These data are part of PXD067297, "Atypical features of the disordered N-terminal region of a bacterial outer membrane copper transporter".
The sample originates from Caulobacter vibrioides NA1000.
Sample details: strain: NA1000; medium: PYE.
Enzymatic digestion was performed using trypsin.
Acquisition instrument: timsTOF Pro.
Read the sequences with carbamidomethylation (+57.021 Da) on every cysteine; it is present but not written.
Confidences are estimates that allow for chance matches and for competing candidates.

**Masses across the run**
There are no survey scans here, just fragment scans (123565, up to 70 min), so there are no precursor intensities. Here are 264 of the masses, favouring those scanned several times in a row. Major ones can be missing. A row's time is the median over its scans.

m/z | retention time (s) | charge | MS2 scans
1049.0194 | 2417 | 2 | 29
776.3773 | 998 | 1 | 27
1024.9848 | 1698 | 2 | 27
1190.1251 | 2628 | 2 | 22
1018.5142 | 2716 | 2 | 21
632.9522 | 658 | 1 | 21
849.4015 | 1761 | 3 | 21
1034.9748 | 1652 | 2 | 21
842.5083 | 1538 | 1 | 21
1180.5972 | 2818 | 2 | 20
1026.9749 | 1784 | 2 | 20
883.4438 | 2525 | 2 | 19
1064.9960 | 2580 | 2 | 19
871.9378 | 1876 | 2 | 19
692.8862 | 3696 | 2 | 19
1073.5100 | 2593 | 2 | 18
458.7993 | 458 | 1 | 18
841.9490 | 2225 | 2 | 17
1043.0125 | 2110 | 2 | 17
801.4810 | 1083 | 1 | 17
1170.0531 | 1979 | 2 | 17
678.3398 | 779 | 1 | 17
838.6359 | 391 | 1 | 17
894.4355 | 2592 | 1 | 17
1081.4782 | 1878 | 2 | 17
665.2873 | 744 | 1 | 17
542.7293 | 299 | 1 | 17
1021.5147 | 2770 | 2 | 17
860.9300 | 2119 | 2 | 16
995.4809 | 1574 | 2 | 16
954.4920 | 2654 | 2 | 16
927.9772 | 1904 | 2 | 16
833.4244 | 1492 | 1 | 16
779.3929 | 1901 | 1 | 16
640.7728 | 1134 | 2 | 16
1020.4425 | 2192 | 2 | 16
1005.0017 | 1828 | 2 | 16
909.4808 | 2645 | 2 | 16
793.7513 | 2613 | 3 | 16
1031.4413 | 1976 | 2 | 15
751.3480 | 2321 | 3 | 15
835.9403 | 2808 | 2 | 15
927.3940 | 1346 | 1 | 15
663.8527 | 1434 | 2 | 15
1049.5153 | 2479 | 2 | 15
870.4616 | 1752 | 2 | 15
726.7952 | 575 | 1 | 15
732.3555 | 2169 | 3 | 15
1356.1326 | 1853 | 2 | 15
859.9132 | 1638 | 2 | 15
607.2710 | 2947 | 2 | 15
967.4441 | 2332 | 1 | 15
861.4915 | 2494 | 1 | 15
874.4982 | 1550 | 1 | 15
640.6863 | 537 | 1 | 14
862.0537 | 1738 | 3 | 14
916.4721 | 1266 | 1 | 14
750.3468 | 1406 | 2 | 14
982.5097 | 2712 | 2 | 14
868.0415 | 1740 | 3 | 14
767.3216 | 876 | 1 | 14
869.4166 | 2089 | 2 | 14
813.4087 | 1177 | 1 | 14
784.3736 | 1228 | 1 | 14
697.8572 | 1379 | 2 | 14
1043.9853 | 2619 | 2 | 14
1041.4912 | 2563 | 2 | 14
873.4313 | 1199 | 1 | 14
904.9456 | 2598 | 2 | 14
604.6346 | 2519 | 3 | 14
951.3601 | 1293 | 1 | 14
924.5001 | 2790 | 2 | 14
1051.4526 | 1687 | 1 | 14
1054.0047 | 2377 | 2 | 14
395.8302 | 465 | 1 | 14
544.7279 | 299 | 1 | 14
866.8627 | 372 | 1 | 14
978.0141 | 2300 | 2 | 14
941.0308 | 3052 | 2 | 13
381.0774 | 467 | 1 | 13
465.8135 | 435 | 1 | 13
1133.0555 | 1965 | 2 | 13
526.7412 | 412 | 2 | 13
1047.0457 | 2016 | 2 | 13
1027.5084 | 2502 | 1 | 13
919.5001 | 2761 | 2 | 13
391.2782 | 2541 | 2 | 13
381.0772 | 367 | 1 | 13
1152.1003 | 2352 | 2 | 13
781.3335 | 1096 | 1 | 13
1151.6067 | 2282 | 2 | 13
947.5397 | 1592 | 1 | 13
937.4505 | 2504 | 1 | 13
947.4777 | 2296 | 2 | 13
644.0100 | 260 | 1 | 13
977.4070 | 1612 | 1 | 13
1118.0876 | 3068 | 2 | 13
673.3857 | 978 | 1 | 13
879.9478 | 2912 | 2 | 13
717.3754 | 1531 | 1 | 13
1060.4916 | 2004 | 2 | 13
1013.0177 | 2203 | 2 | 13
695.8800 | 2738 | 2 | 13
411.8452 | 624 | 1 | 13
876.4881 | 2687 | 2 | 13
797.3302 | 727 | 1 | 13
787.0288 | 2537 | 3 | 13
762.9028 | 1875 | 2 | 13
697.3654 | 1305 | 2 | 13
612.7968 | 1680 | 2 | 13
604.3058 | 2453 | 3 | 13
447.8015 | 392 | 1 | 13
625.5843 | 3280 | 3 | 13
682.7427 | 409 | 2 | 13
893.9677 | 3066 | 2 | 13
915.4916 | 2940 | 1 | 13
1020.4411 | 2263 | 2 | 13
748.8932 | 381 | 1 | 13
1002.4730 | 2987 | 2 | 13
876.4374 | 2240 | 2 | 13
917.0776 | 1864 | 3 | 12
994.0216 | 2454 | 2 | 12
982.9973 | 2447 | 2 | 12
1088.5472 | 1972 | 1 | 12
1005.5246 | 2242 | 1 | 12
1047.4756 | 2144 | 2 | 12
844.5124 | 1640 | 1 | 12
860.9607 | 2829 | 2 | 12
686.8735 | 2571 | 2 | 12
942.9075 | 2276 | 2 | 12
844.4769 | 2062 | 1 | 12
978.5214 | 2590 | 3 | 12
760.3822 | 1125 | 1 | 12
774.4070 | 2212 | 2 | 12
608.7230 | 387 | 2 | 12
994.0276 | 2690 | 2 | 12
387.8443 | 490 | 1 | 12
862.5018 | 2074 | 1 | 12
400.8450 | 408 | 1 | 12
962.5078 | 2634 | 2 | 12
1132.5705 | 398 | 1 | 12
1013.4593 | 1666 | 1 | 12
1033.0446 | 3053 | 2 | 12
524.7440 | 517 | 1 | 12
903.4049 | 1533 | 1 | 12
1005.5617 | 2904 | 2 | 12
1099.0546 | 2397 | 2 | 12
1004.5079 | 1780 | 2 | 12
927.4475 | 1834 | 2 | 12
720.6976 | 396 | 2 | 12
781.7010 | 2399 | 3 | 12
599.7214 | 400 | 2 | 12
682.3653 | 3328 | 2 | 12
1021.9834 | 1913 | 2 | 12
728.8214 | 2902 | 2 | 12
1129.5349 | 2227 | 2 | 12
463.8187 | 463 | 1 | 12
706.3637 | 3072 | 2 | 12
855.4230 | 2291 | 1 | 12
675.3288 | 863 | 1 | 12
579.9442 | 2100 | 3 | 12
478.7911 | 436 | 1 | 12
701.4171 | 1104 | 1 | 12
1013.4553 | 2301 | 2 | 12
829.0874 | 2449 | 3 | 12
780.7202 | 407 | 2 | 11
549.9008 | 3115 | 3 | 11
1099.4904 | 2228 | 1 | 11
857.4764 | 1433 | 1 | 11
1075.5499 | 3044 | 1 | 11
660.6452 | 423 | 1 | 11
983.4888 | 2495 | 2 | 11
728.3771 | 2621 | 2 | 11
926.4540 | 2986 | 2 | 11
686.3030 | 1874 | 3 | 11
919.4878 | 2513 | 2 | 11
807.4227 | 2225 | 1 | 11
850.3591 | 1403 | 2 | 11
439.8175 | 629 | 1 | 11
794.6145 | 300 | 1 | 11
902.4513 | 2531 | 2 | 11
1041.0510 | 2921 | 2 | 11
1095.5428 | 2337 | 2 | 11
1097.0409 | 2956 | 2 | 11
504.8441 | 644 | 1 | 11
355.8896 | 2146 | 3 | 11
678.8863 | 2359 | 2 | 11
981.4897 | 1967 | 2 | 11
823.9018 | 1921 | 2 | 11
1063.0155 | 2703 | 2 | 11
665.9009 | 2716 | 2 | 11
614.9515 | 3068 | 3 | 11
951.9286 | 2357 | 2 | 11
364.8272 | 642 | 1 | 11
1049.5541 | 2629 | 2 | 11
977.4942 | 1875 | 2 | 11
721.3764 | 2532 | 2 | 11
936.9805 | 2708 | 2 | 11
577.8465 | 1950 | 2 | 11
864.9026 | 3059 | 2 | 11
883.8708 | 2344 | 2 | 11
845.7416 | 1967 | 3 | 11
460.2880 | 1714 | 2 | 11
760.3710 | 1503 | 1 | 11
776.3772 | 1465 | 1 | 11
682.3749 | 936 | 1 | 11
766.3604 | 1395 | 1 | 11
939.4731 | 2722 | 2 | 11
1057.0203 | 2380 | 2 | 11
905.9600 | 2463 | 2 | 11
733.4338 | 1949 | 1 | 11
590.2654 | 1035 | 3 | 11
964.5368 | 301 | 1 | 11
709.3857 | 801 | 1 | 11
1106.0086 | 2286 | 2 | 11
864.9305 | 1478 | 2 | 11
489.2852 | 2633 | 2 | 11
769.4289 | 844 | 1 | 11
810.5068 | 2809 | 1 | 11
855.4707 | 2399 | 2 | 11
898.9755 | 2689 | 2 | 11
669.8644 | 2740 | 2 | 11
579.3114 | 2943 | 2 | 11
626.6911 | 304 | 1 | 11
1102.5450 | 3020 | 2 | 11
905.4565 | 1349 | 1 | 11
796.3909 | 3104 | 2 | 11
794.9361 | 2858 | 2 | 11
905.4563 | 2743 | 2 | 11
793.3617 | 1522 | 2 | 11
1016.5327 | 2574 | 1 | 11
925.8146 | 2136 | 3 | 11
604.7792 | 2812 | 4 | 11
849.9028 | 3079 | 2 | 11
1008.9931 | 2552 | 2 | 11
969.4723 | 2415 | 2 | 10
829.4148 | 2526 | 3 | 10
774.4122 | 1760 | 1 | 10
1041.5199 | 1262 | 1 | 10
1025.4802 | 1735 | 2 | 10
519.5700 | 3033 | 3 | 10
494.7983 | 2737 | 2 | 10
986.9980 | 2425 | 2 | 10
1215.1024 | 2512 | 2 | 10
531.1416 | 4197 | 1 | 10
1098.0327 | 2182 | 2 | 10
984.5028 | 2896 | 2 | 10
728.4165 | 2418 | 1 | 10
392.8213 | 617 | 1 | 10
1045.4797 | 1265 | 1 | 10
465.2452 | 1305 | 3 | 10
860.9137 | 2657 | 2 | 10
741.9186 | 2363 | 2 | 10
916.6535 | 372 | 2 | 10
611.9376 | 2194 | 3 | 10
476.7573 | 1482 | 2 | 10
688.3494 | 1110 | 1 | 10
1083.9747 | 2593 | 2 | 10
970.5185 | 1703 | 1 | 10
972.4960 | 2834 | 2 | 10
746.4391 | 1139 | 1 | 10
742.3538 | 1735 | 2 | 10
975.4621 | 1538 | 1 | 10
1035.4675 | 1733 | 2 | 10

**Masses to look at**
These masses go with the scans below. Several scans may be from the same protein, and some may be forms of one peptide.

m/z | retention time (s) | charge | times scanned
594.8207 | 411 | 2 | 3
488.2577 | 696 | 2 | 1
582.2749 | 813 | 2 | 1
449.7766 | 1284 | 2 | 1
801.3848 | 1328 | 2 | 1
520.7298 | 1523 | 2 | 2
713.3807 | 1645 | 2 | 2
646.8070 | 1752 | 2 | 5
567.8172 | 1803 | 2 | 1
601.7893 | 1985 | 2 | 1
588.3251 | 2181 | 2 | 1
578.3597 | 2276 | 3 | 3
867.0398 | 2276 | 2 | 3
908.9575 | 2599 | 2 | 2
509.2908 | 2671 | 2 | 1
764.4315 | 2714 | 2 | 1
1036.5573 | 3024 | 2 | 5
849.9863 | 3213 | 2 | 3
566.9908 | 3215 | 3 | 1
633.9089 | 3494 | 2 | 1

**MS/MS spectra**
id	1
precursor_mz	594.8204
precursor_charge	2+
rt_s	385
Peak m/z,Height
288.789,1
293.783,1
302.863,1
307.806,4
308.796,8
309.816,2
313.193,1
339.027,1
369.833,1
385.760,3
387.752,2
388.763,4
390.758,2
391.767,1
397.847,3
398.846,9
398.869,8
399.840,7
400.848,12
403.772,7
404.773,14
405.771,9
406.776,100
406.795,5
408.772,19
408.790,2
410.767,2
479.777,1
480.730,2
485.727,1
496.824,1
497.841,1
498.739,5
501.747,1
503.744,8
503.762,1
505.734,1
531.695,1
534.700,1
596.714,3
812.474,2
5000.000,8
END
Leading candidate: unidentified

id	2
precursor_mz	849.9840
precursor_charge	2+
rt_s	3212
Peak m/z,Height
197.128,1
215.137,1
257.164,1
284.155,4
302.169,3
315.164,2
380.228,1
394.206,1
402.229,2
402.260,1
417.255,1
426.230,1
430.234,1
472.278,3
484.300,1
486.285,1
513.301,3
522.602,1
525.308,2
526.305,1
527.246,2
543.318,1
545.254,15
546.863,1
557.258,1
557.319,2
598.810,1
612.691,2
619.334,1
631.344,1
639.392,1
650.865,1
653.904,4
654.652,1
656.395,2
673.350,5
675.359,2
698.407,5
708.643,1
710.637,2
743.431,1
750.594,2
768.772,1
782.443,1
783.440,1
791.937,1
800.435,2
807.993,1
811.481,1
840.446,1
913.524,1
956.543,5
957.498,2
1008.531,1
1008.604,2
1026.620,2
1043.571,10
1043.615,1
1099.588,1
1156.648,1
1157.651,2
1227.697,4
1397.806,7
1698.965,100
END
Leading candidate: STLVAALSGLLKPDEGK
Probability: 0.99
Interpreted peaks: y(5) 545.254 | y(6) 673.350 | y(9) 956.543 | y(10) 1043.571 | y(11) 1156.648 | y(12) 1227.697 | y(14) 1397.806 | b(3) 302.169 | b(5) 472.278 | b(6) 543.318 | b(7) 656.395 | b(8) 743.431 | b(10) 913.524 | b(11) 1026.620 | y(3)-H2O 315.164 | y(5)-H2O 527.246 | b(3)-H2O 284.155 | b(6)-H2O 525.308 | b(9)-H2O 782.443 | b(11)-H2O 1008.604 | precursor 1698.965

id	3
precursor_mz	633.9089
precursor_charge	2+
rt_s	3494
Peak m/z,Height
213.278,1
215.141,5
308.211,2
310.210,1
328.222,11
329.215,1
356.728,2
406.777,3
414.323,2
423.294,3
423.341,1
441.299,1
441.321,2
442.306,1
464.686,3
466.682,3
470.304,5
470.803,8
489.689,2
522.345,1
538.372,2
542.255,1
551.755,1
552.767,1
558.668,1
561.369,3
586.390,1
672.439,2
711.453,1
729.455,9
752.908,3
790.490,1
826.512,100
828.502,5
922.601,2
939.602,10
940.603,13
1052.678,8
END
Leading candidate: TLILPGLTGLLR
Probability: 0.90
Interpreted peaks: y(6) 672.439 | y(7) 729.455 | y(8) 826.512 | y(9) 939.602 | y(9)++ 470.304 | y(10) 1052.678 | b(2) 215.141 | b(3) 328.222 | b(4) 441.299 | y(7)-H2O 711.453 | b(3)-H2O 310.210 | b(4)-H2O 423.294

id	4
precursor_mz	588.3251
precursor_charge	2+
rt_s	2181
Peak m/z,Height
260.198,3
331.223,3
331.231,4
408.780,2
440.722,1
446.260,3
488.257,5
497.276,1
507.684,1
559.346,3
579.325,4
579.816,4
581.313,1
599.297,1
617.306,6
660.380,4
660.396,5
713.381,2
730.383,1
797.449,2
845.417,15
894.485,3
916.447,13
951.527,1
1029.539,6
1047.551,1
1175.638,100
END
Leading candidate: [Gln->pyro-Glu]-QLGPHTLDALK
Probability: 0.99
Interpreted peaks: y(2) 260.198 | y(3) 331.231 | y(4) 446.260 | y(5) 559.346 | y(6) 660.396 | y(7) 797.449 | y(9) 951.527 | b(6) 617.306 | b(7) 730.383 | b(8) 845.417 | b(9) 916.447 | b(10) 1029.539 | b(6)-H2O 599.297 | precursor-H2O++ 579.325 | precursor-NH3++ 579.816 | precursor 1175.638

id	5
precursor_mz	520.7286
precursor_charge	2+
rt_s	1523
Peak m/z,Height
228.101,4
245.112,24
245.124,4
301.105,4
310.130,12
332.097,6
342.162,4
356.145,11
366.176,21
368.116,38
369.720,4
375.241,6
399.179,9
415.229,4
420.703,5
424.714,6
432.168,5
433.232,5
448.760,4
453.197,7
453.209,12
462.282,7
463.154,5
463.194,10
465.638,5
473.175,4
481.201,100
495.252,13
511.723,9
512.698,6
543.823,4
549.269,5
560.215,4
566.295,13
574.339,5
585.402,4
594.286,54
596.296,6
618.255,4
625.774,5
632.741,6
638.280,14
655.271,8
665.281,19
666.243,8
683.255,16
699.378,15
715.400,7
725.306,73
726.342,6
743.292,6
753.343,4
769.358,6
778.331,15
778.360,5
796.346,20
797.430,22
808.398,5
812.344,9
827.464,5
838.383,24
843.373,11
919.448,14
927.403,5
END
Leading candidate: DSIDDHLPE
Probability: 0.99
Interpreted peaks: y(2) 245.112 | y(4) 495.252 | y(6) 725.306 | y(7) 838.383 | b(6) 683.255 | b(7) 796.346 | b(7)-H2O 778.331 | precursor-H2O++ 511.723 | int. DHL 366.176 | int. DDH 368.116 | int. IDDH 481.201

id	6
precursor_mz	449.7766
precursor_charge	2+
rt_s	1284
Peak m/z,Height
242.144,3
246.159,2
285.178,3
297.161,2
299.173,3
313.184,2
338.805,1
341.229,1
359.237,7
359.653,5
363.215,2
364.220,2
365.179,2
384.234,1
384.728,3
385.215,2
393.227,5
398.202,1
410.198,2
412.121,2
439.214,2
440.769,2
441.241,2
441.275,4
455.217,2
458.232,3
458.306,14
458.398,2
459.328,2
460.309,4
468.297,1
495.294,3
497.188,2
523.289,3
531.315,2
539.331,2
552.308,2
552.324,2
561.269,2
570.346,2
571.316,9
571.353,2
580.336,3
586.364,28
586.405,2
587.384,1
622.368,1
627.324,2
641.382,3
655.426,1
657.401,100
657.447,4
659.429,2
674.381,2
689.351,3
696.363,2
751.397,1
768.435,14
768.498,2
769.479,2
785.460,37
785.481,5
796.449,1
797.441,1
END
Leading candidate: IQAQVIAR
Probability: 0.99
Interpreted peaks: y(2) 246.159 | y(3) 359.237 | y(4) 458.306 | y(5) 586.364 | y(6) 657.401 | y(7) 785.460 | y(7)++ 393.227 | b(2) 242.144 | b(3) 313.184 | b(4) 441.241 | y(3)-H2O 341.229 | y(4)-NH3 441.275 | y(5)-NH3++ 285.178 | y(7)-NH3 768.435 | b(5)-NH3 523.289 | precursor-H2O++ 440.769

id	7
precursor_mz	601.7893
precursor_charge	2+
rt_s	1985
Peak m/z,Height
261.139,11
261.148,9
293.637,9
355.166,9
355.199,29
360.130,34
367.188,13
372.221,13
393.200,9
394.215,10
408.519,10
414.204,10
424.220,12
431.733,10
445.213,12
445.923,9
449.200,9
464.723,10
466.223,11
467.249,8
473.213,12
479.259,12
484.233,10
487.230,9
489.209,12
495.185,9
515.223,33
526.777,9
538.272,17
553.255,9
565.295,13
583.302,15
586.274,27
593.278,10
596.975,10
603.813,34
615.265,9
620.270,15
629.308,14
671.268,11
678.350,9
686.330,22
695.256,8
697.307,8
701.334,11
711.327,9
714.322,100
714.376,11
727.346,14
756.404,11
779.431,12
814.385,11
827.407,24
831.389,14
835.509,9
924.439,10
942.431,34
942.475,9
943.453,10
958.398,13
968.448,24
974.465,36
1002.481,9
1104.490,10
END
Leading candidate: DLPTGVCAQIE
Probability: 0.98
Interpreted peaks: y(2) 261.148 | y(5) 620.270 | y(9) 974.465 | b(5) 484.233 | b(6) 583.302 | b(8) 814.385 | b(9) 942.431 | y(6)-H2O 701.334 | b(5)-H2O 466.223 | b(6)-H2O 565.295 | b(9)-H2O 924.439 | precursor-NH3++ 593.278

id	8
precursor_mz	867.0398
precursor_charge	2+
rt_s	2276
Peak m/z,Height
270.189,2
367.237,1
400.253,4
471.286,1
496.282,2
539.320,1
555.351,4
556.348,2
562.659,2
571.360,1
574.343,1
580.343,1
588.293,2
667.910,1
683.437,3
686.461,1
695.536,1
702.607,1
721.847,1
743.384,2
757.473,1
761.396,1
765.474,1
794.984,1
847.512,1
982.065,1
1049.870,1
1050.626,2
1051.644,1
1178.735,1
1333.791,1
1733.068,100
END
Leading candidate: LLSQLKPNGVLVAPVGK
Probability: 0.90
Interpreted peaks: y(4) 400.253 | y(5) 471.286 | y(12) 1178.735 | b(5) 555.351 | b(6) 683.437 | b(10) 1050.626 | b(15)++ 765.474 | precursor 1733.068

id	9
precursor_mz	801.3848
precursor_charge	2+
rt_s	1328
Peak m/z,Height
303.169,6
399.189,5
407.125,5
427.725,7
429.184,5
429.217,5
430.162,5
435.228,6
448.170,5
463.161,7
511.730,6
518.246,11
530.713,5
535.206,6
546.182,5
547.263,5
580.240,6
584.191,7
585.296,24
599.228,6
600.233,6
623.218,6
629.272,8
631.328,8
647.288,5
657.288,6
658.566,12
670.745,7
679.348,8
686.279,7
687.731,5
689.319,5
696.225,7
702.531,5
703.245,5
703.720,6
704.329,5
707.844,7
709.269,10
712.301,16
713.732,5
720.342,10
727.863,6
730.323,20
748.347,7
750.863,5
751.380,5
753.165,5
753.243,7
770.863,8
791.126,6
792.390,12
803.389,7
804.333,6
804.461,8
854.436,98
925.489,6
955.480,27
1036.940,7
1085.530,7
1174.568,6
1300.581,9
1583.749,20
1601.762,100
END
Leading candidate: TSITDETPTARPSPE
Probability: 0.98
Interpreted peaks: y(5) 585.296 | y(8) 854.436 | y(8)++ 427.725 | y(9) 955.480 | y(12) 1300.581 | y(14)++ 750.863 | b(5) 518.246 | b(6) 647.288 | b(7) 748.347 | b(14)++ 727.863 | b(6)-H2O 629.272 | b(7)-H2O 730.323 | a(7) 720.342 | precursor-H2O++ 792.390 | precursor 1601.762

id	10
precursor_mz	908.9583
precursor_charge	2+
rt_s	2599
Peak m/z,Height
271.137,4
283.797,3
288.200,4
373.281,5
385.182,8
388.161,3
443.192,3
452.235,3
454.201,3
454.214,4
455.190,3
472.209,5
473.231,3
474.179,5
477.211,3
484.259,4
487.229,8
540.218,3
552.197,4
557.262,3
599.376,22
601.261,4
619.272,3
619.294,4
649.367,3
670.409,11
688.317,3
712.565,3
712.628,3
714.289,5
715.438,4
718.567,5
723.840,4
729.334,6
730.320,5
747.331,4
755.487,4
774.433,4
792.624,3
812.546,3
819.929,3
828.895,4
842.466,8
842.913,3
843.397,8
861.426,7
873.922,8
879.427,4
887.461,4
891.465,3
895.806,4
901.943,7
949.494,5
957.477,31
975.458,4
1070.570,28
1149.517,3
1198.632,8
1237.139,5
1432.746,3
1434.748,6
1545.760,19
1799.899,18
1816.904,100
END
Leading candidate: NGVNSFQIDGDAPELLK
Probability: 0.99
Interpreted peaks: y(3) 373.281 | y(5) 599.376 | y(6) 670.409 | y(8) 842.466 | y(9) 957.477 | y(10) 1070.570 | y(11) 1198.632 | y(13) 1432.746 | b(3) 271.137 | b(4) 385.182 | b(5) 472.209 | b(6) 619.294 | b(7) 747.331 | b(9) 975.458 | b(5)-H2O 454.201 | b(5)-NH3 455.190 | b(6)-H2O 601.261 | b(7)-H2O 729.334 | b(7)-NH3 730.320 | b(8)-NH3 843.397 | precursor 1816.904 | int. NSFQ 477.211

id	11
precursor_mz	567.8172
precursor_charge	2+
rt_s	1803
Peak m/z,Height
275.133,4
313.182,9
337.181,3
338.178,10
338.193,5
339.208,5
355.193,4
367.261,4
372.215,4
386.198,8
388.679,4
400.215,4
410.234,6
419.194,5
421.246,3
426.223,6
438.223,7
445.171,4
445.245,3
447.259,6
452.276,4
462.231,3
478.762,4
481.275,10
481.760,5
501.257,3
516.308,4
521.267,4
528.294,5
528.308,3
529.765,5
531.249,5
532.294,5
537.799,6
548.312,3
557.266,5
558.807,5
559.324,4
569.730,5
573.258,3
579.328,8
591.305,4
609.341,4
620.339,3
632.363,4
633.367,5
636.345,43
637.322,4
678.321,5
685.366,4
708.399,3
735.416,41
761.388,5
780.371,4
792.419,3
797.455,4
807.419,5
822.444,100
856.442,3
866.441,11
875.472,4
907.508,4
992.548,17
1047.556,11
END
Leading candidate: AAGLSVGQIYR
Probability: 0.99
Interpreted peaks: y(2) 338.178 | y(4) 579.328 | y(5) 636.345 | y(6) 735.416 | y(7) 822.444 | y(9) 992.548 | y(10)++ 532.294 | b(4) 313.182 | b(5) 400.215 | b(9) 797.455 | b(6)-H2O 481.275 | precursor-H2O++ 558.807 | int. GQIY 462.231

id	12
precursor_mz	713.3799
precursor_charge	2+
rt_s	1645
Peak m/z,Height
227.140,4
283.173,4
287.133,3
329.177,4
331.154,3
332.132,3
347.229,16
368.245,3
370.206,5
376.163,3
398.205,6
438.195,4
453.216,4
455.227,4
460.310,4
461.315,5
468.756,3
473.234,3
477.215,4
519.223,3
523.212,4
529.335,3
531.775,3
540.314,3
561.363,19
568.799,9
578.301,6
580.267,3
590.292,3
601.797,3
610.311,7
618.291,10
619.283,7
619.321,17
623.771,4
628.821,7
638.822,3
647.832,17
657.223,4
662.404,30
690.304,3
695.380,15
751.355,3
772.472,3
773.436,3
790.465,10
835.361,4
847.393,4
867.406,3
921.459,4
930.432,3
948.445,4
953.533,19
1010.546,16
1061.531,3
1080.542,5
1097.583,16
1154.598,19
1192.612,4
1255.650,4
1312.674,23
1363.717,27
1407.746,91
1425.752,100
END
Leading candidate: IGTGSGYQTTILSK
Probability: 0.99
Interpreted peaks: y(3) 347.229 | y(4) 460.310 | y(5) 561.363 | y(6) 662.404 | y(7) 790.465 | y(8) 953.533 | y(9) 1010.546 | y(10) 1097.583 | y(11) 1154.598 | y(12) 1255.650 | y(13) 1312.674 | b(4) 329.177 | b(6) 473.234 | b(12) 1192.612 | y(7)-NH3 773.436 | y(8)-NH3++ 468.756 | y(10)-NH3 1080.542 | y(11)-H2O++ 568.799 | y(12)-H2O++ 619.321 | y(13)-H2O++ 647.832 | b(5)-H2O 398.205 | b(6)-H2O 455.227 | b(7)-H2O 618.291 | b(9)-H2O 847.393 | b(10)-H2O 948.445 | b(11)-H2O 1061.531 | precursor 1425.752

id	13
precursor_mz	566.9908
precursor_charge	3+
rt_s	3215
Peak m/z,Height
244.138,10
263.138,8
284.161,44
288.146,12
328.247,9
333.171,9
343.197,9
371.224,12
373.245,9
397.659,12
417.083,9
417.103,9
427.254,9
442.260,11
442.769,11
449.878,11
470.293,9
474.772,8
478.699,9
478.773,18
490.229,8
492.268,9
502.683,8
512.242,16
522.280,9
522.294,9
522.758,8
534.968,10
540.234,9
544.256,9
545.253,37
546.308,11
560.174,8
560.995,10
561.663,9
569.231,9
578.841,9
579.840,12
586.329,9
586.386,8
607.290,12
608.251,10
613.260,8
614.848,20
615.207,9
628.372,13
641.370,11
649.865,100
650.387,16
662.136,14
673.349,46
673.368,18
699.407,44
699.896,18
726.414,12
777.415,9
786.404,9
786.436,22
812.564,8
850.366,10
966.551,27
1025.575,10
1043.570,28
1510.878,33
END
Same neutral mass as scan 2, at another charge and at about the same time. The peaks in common include that scan's y(5), y(6) and y(10).
Leading candidate: STLVAALSGLLKPDEGK
Probability: 0.99
Interpreted peaks: y(3) 333.171 | y(5) 545.253 | y(6) 673.349 | y(7) 786.436 | y(9)++ 478.773 | y(10) 1043.570 | y(10)++ 522.294 | y(11)++ 578.841 | y(13)++ 649.865 | y(14)++ 699.407 | y(15) 1510.878 | y(10)-H2O 1025.575 | b(3)-H2O 284.161 | precursor-H2O+++ 560.995 | int. AALS 343.197

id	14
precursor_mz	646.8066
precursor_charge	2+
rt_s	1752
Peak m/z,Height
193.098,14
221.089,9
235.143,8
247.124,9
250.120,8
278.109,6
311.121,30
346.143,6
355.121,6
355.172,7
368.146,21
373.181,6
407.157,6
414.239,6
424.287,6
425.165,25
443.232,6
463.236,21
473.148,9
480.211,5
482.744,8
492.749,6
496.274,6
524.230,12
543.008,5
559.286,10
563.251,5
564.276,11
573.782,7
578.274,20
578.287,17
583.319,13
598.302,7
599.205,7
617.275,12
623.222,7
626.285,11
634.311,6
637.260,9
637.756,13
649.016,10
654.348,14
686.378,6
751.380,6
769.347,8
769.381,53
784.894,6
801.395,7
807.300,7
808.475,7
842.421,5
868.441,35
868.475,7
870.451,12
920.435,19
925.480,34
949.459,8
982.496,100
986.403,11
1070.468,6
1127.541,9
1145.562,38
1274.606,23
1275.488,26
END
Leading candidate: RTDPLADVGGYE
Probability: 0.99
Interpreted peaks: y(2) 311.121 | y(3) 368.146 | y(4) 425.165 | y(5) 524.230 | y(9) 920.435 | b(3) 373.181 | b(5) 583.319 | b(6) 654.348 | b(7) 769.381 | b(8) 868.441 | b(9) 925.480 | b(9)++ 463.236 | b(10) 982.496 | b(11) 1145.562 | y(4)-H2O 407.157 | b(3)-H2O 355.172 | b(7)-H2O 751.380 | b(10)-H2O++ 482.744 | b(11)-H2O 1127.541 | b(11)-H2O++ 564.276 | int. PLADV 496.274

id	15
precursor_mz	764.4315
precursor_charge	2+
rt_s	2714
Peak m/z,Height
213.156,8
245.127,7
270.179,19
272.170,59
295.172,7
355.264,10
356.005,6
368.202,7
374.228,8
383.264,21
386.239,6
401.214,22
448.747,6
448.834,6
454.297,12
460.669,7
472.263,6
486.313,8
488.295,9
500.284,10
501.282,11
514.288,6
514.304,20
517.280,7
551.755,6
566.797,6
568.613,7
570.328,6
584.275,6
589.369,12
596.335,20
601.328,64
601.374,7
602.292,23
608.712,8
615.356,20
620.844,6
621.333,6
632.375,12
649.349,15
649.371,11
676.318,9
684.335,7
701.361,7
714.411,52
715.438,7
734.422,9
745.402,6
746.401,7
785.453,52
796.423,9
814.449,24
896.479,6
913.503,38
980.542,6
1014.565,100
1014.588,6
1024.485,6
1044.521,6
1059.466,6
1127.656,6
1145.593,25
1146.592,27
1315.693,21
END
Leading candidate: IVGLMTQALTVEPR
Probability: 0.99
Interpreted peaks: y(2) 272.170 | y(3) 401.214 | y(4) 500.284 | y(5) 601.328 | y(6) 714.411 | y(7) 785.453 | y(8) 913.503 | y(9) 1014.565 | y(10) 1145.593 | y(12) 1315.693 | b(2) 213.156 | b(3) 270.179 | b(4) 383.264 | b(5) 514.304 | b(6) 615.356 | b(8) 814.449 | b(11) 1127.656 | y(8)-NH3 896.479 | y(8)-NH3++ 448.747 | y(11)-H2O++ 620.844 | y(11)-NH3++ 621.333 | y(12)-H2O++ 649.349 | b(8)-H2O 796.423 | y(10) isotope 1146.592

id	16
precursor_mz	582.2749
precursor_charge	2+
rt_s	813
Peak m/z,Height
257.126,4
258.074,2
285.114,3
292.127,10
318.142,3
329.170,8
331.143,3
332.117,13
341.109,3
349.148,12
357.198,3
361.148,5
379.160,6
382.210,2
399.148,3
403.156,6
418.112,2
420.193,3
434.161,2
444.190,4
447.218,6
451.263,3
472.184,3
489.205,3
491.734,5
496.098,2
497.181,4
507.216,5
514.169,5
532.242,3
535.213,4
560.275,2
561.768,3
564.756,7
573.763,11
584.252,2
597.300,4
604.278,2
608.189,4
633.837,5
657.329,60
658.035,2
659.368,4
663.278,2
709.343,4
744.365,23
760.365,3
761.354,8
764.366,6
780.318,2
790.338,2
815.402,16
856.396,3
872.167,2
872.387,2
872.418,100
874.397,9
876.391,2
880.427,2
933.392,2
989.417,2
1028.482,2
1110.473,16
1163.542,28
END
Leading candidate: YQGASPGEQAR
Probability: 0.99
Interpreted peaks: y(5) 560.275 | y(6) 657.329 | y(6)++ 329.170 | y(7) 744.365 | y(8) 815.402 | y(9) 872.418 | b(2) 292.127 | b(3) 349.148 | b(4) 420.193 | b(5) 507.216 | b(6) 604.278 | b(8) 790.338 | b(10) 989.417 | y(10)-H2O++ 491.734 | b(3)-H2O 331.143 | b(4)-NH3 403.156 | b(5)-H2O 489.205 | precursor-NH3++ 573.763 | precursor 1163.542 | int. QGA 257.126

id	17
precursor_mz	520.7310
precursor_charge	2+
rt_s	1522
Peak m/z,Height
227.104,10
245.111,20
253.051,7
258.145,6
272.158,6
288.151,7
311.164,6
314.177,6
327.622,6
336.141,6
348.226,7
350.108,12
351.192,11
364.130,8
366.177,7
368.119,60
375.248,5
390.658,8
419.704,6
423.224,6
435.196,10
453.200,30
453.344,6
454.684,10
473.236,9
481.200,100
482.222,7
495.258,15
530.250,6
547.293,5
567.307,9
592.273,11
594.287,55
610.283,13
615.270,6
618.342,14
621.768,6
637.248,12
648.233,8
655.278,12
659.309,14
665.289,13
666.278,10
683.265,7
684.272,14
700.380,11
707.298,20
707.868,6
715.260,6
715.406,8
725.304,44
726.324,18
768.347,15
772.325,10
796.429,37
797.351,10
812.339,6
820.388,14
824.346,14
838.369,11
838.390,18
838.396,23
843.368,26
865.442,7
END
Same precursor as scan 5 and at about the same time. The peaks in common include that scan's b(6), y(2), y(4), y(6) and y(7).
Leading candidate: DSIDDHLPE
Probability: 0.99
Interpreted peaks: y(2) 245.111 | y(4) 495.258 | y(5) 610.283 | y(6) 725.304 | y(7) 838.396 | y(7)++ 419.704 | b(6) 683.265 | y(2)-H2O 227.104 | y(5)-H2O 592.273 | y(6)-H2O 707.298 | y(7)-H2O 820.388 | a(3) 288.151 | int. DHL 366.177 | int. DDH 368.119

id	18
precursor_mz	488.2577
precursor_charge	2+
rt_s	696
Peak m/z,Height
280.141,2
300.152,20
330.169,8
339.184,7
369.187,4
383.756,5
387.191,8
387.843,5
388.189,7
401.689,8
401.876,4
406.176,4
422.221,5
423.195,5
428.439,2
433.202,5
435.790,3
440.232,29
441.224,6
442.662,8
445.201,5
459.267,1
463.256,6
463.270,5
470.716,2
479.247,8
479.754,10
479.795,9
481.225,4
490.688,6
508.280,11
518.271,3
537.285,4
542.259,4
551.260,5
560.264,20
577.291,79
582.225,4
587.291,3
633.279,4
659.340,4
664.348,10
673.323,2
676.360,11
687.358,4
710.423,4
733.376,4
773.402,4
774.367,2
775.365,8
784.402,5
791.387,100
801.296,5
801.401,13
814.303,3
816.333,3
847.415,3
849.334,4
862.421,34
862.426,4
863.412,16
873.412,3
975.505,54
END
Leading candidate: LADVHQHR
Probability: 0.99
Interpreted peaks: y(3) 440.232 | y(4) 577.291 | y(5) 676.360 | y(6) 791.387 | y(7) 862.426 | b(3) 300.152 | b(6) 664.348 | b(7) 801.401 | y(3)-H2O 422.221 | y(4)-NH3 560.264 | y(5)-NH3 659.340 | y(5)-NH3++ 330.169 | y(6)-NH3 774.367 | y(6)-H2O++ 387.191 | b(5)-H2O 518.271 | a(7) 773.402 | precursor-H2O++ 479.247 | precursor-NH3++ 479.754 | precursor 975.505 | int. ADVH 423.195

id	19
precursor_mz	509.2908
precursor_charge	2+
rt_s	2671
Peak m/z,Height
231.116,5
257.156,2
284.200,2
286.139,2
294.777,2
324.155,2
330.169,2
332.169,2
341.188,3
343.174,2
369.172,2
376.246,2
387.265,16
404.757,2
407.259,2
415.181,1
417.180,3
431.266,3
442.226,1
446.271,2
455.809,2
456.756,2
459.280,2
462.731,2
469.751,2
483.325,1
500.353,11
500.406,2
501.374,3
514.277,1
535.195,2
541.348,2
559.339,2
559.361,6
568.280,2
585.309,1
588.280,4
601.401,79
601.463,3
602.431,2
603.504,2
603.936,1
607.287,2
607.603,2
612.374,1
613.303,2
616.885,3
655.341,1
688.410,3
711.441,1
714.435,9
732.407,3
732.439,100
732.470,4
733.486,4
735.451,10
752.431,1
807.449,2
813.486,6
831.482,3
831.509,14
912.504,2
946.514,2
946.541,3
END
Leading candidate: ADVMTLLVR
Probability: 0.99
Interpreted peaks: y(3) 387.265 | y(4) 500.353 | y(5) 601.401 | y(6) 732.439 | y(7) 831.509 | y(8) 946.541 | b(3) 286.139 | b(4) 417.180 | y(2)-NH3 257.156 | y(4)-NH3 483.325 | y(6)-H2O 714.435 | y(7)-H2O++ 407.259 | b(6)-H2O 613.303 | int. VM 231.116

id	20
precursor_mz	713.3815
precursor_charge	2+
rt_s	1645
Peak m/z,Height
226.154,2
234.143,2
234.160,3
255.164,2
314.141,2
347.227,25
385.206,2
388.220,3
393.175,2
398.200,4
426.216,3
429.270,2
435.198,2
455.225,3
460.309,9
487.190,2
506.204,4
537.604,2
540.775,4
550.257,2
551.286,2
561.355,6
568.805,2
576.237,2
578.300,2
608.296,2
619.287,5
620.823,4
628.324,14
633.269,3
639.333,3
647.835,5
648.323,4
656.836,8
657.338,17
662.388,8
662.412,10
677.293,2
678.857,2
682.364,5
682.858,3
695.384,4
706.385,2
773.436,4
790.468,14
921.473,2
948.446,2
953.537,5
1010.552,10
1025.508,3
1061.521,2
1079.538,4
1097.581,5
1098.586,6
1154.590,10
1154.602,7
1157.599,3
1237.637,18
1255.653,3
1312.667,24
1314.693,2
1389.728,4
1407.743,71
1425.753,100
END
Same precursor as scan 12 and at about the same time. Shared peaks include that scan's y(6), y(7), y(8), y(9), y(10), y(11), y(12) and y(13).
Leading candidate: IGTGSGYQTTILSK
Probability: 0.99
Interpreted peaks: y(2) 234.143 | y(3) 347.227 | y(4) 460.309 | y(5) 561.355 | y(6) 662.412 | y(7) 790.468 | y(8) 953.537 | y(9) 1010.552 | y(10) 1097.581 | y(11) 1154.602 | y(12) 1255.653 | y(12)++ 628.324 | y(13) 1312.667 | y(13)++ 656.836 | b(11) 1079.538 | y(7)-NH3 773.436 | y(10)-NH3++ 540.775 | y(11)-H2O++ 568.805 | y(12)-H2O 1237.637 | y(13)-H2O++ 647.835 | y(13)-NH3++ 648.323 | b(5)-H2O 398.200 | b(6)-H2O 455.225 | b(10)-H2O 948.446 | b(11)-H2O 1061.521 | precursor 1425.753 | int. YQT 393.175 | int. TTIL 429.270 | y(10) isotope 1098.586

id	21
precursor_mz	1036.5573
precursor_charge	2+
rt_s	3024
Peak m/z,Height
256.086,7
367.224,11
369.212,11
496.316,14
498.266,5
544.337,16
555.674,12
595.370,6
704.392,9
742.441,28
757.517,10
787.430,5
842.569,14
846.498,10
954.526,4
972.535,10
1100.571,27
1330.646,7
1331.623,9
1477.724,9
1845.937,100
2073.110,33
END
Leading candidate: ILPTAVFTEPNTGSDLGALR
Probability: 0.90
Interpreted peaks: y(11) 1100.571 | y(13) 1330.646 | y(14) 1477.724 | y(18) 1845.937 | b(5) 496.316 | b(6) 595.370 | b(7) 742.441 | b(9) 972.535 | b(9)-H2O 954.526 | int. PTAV 369.212

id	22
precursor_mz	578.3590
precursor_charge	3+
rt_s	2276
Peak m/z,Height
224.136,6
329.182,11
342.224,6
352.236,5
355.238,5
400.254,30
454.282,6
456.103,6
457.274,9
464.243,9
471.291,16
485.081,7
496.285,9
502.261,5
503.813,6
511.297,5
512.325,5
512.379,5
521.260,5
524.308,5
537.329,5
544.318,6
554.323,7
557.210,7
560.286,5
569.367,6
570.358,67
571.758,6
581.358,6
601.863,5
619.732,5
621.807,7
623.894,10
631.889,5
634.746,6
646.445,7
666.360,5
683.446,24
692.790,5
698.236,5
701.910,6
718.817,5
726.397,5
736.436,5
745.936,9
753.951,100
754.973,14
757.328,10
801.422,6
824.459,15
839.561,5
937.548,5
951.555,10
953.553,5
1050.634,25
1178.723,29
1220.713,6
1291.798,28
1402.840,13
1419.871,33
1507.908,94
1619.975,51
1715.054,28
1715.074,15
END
The same neutral mass as scan 8, in a different charge state and at about the same time. The peaks in common include scan 8's b(6), b(10), y(4), y(5) and y(12).
Leading candidate: LLSQLKPNGVLVAPVGK
Probability: 0.99
Interpreted peaks: y(4) 400.254 | y(5) 471.291 | y(6) 570.358 | y(12) 1178.723 | y(13) 1291.798 | y(14) 1419.871 | y(15)++ 753.951 | y(16) 1619.975 | b(6) 683.446 | b(6)++ 342.224 | b(9) 951.555 | b(10) 1050.634 | b(12)++ 631.889 | y(12)-NH3++ 581.358 | y(14)-NH3 1402.840 | b(5)-H2O 537.329 | int. LSQ 329.182 | int. SQLK 457.274

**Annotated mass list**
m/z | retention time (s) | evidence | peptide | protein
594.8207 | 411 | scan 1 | unknown | -
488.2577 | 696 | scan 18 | LADVHQHR | Acyl-CoA dehydrogenase (A0A0H3CAZ0)
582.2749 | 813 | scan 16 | YQGASPGEQAR | ABC transporter ATP-binding protein (A0A0H3C9Q6)
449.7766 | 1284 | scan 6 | IQAQVIAR | Acyl-CoA dehydrogenase (A0A0H3CAZ0)
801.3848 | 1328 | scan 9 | TSITDETPTARPSPE | tipR
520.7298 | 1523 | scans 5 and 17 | DSIDDHLPE | tipR
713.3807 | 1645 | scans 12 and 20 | IGTGSGYQTTILSK | pcm
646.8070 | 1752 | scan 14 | RTDPLADVGGYE | Aldo-keto reductase family protein (A0A0H3C9H2)
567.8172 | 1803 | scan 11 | AAGLSVGQIYR | tipR
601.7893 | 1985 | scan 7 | DLPTGVCAQIE | Aldo-keto reductase family protein (A0A0H3C9H2)
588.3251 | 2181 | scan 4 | [Gln->pyro-Glu]-QLGPHTLDALK | Aldo-keto reductase family protein (A0A0H3C9H2)
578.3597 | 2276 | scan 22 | LLSQLKPNGVLVAPVGK | pcm
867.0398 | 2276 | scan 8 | LLSQLKPNGVLVAPVGK | pcm
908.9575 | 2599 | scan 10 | NGVNSFQIDGDAPELLK | Aldo-keto reductase family protein (A0A0H3C9H2)
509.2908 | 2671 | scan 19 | ADVMTLLVR | Acyl-CoA dehydrogenase (A0A0H3CAZ0)
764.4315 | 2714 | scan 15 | IVGLMTQALTVEPR | pcm
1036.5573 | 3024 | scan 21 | ILPTAVFTEPNTGSDLGALR | Acyl-CoA dehydrogenase (A0A0H3CAZ0)
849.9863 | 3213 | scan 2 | STLVAALSGLLKPDEGK | ABC transporter ATP-binding protein (A0A0H3C9Q6)
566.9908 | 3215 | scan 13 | STLVAALSGLLKPDEGK | ABC transporter ATP-binding protein (A0A0H3C9Q6)
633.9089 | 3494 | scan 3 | TLILPGLTGLLR | Acyl-CoA dehydrogenase (A0A0H3CAZ0)

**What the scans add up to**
- Scans 2, 13 and 16: 2 peptides of ABC transporter ATP-binding protein (CCNA_02173, A0A0H3C9Q6). These scans cover residues 57-73 and 123-133 of its 249 residues.
- Scans 3, 6, 18, 19 and 21: 5 peptides of Acyl-CoA dehydrogenase (CCNA_03184, A0A0H3CAZ0). These scans cover residues 12-23, 55-62, 291-310, 335-343 and 550-557 of its 564 residues.
- Scans 4, 7, 10 and 14: 4 peptides of Aldo-keto reductase family protein (CCNA_02590, A0A0H3C9H2). These scans cover residues 41-57, 83-93, 212-223 and 270-280 of its 296 residues.
- Scans 5, 9, 11 and 17: 3 peptides of Transcriptional regulator TipR (tipR, A0A0H3C6G9). These scans cover residues 5-19, 49-59 and 95-103 of its 204 residues.
- Scans 8, 12, 15, 20 and 22: 3 peptides of Protein-L-isoaspartate O-methyltransferase (pcm, B8GX51). These scans cover residues 73-86, 92-105 and 168-184 of its 222 residues.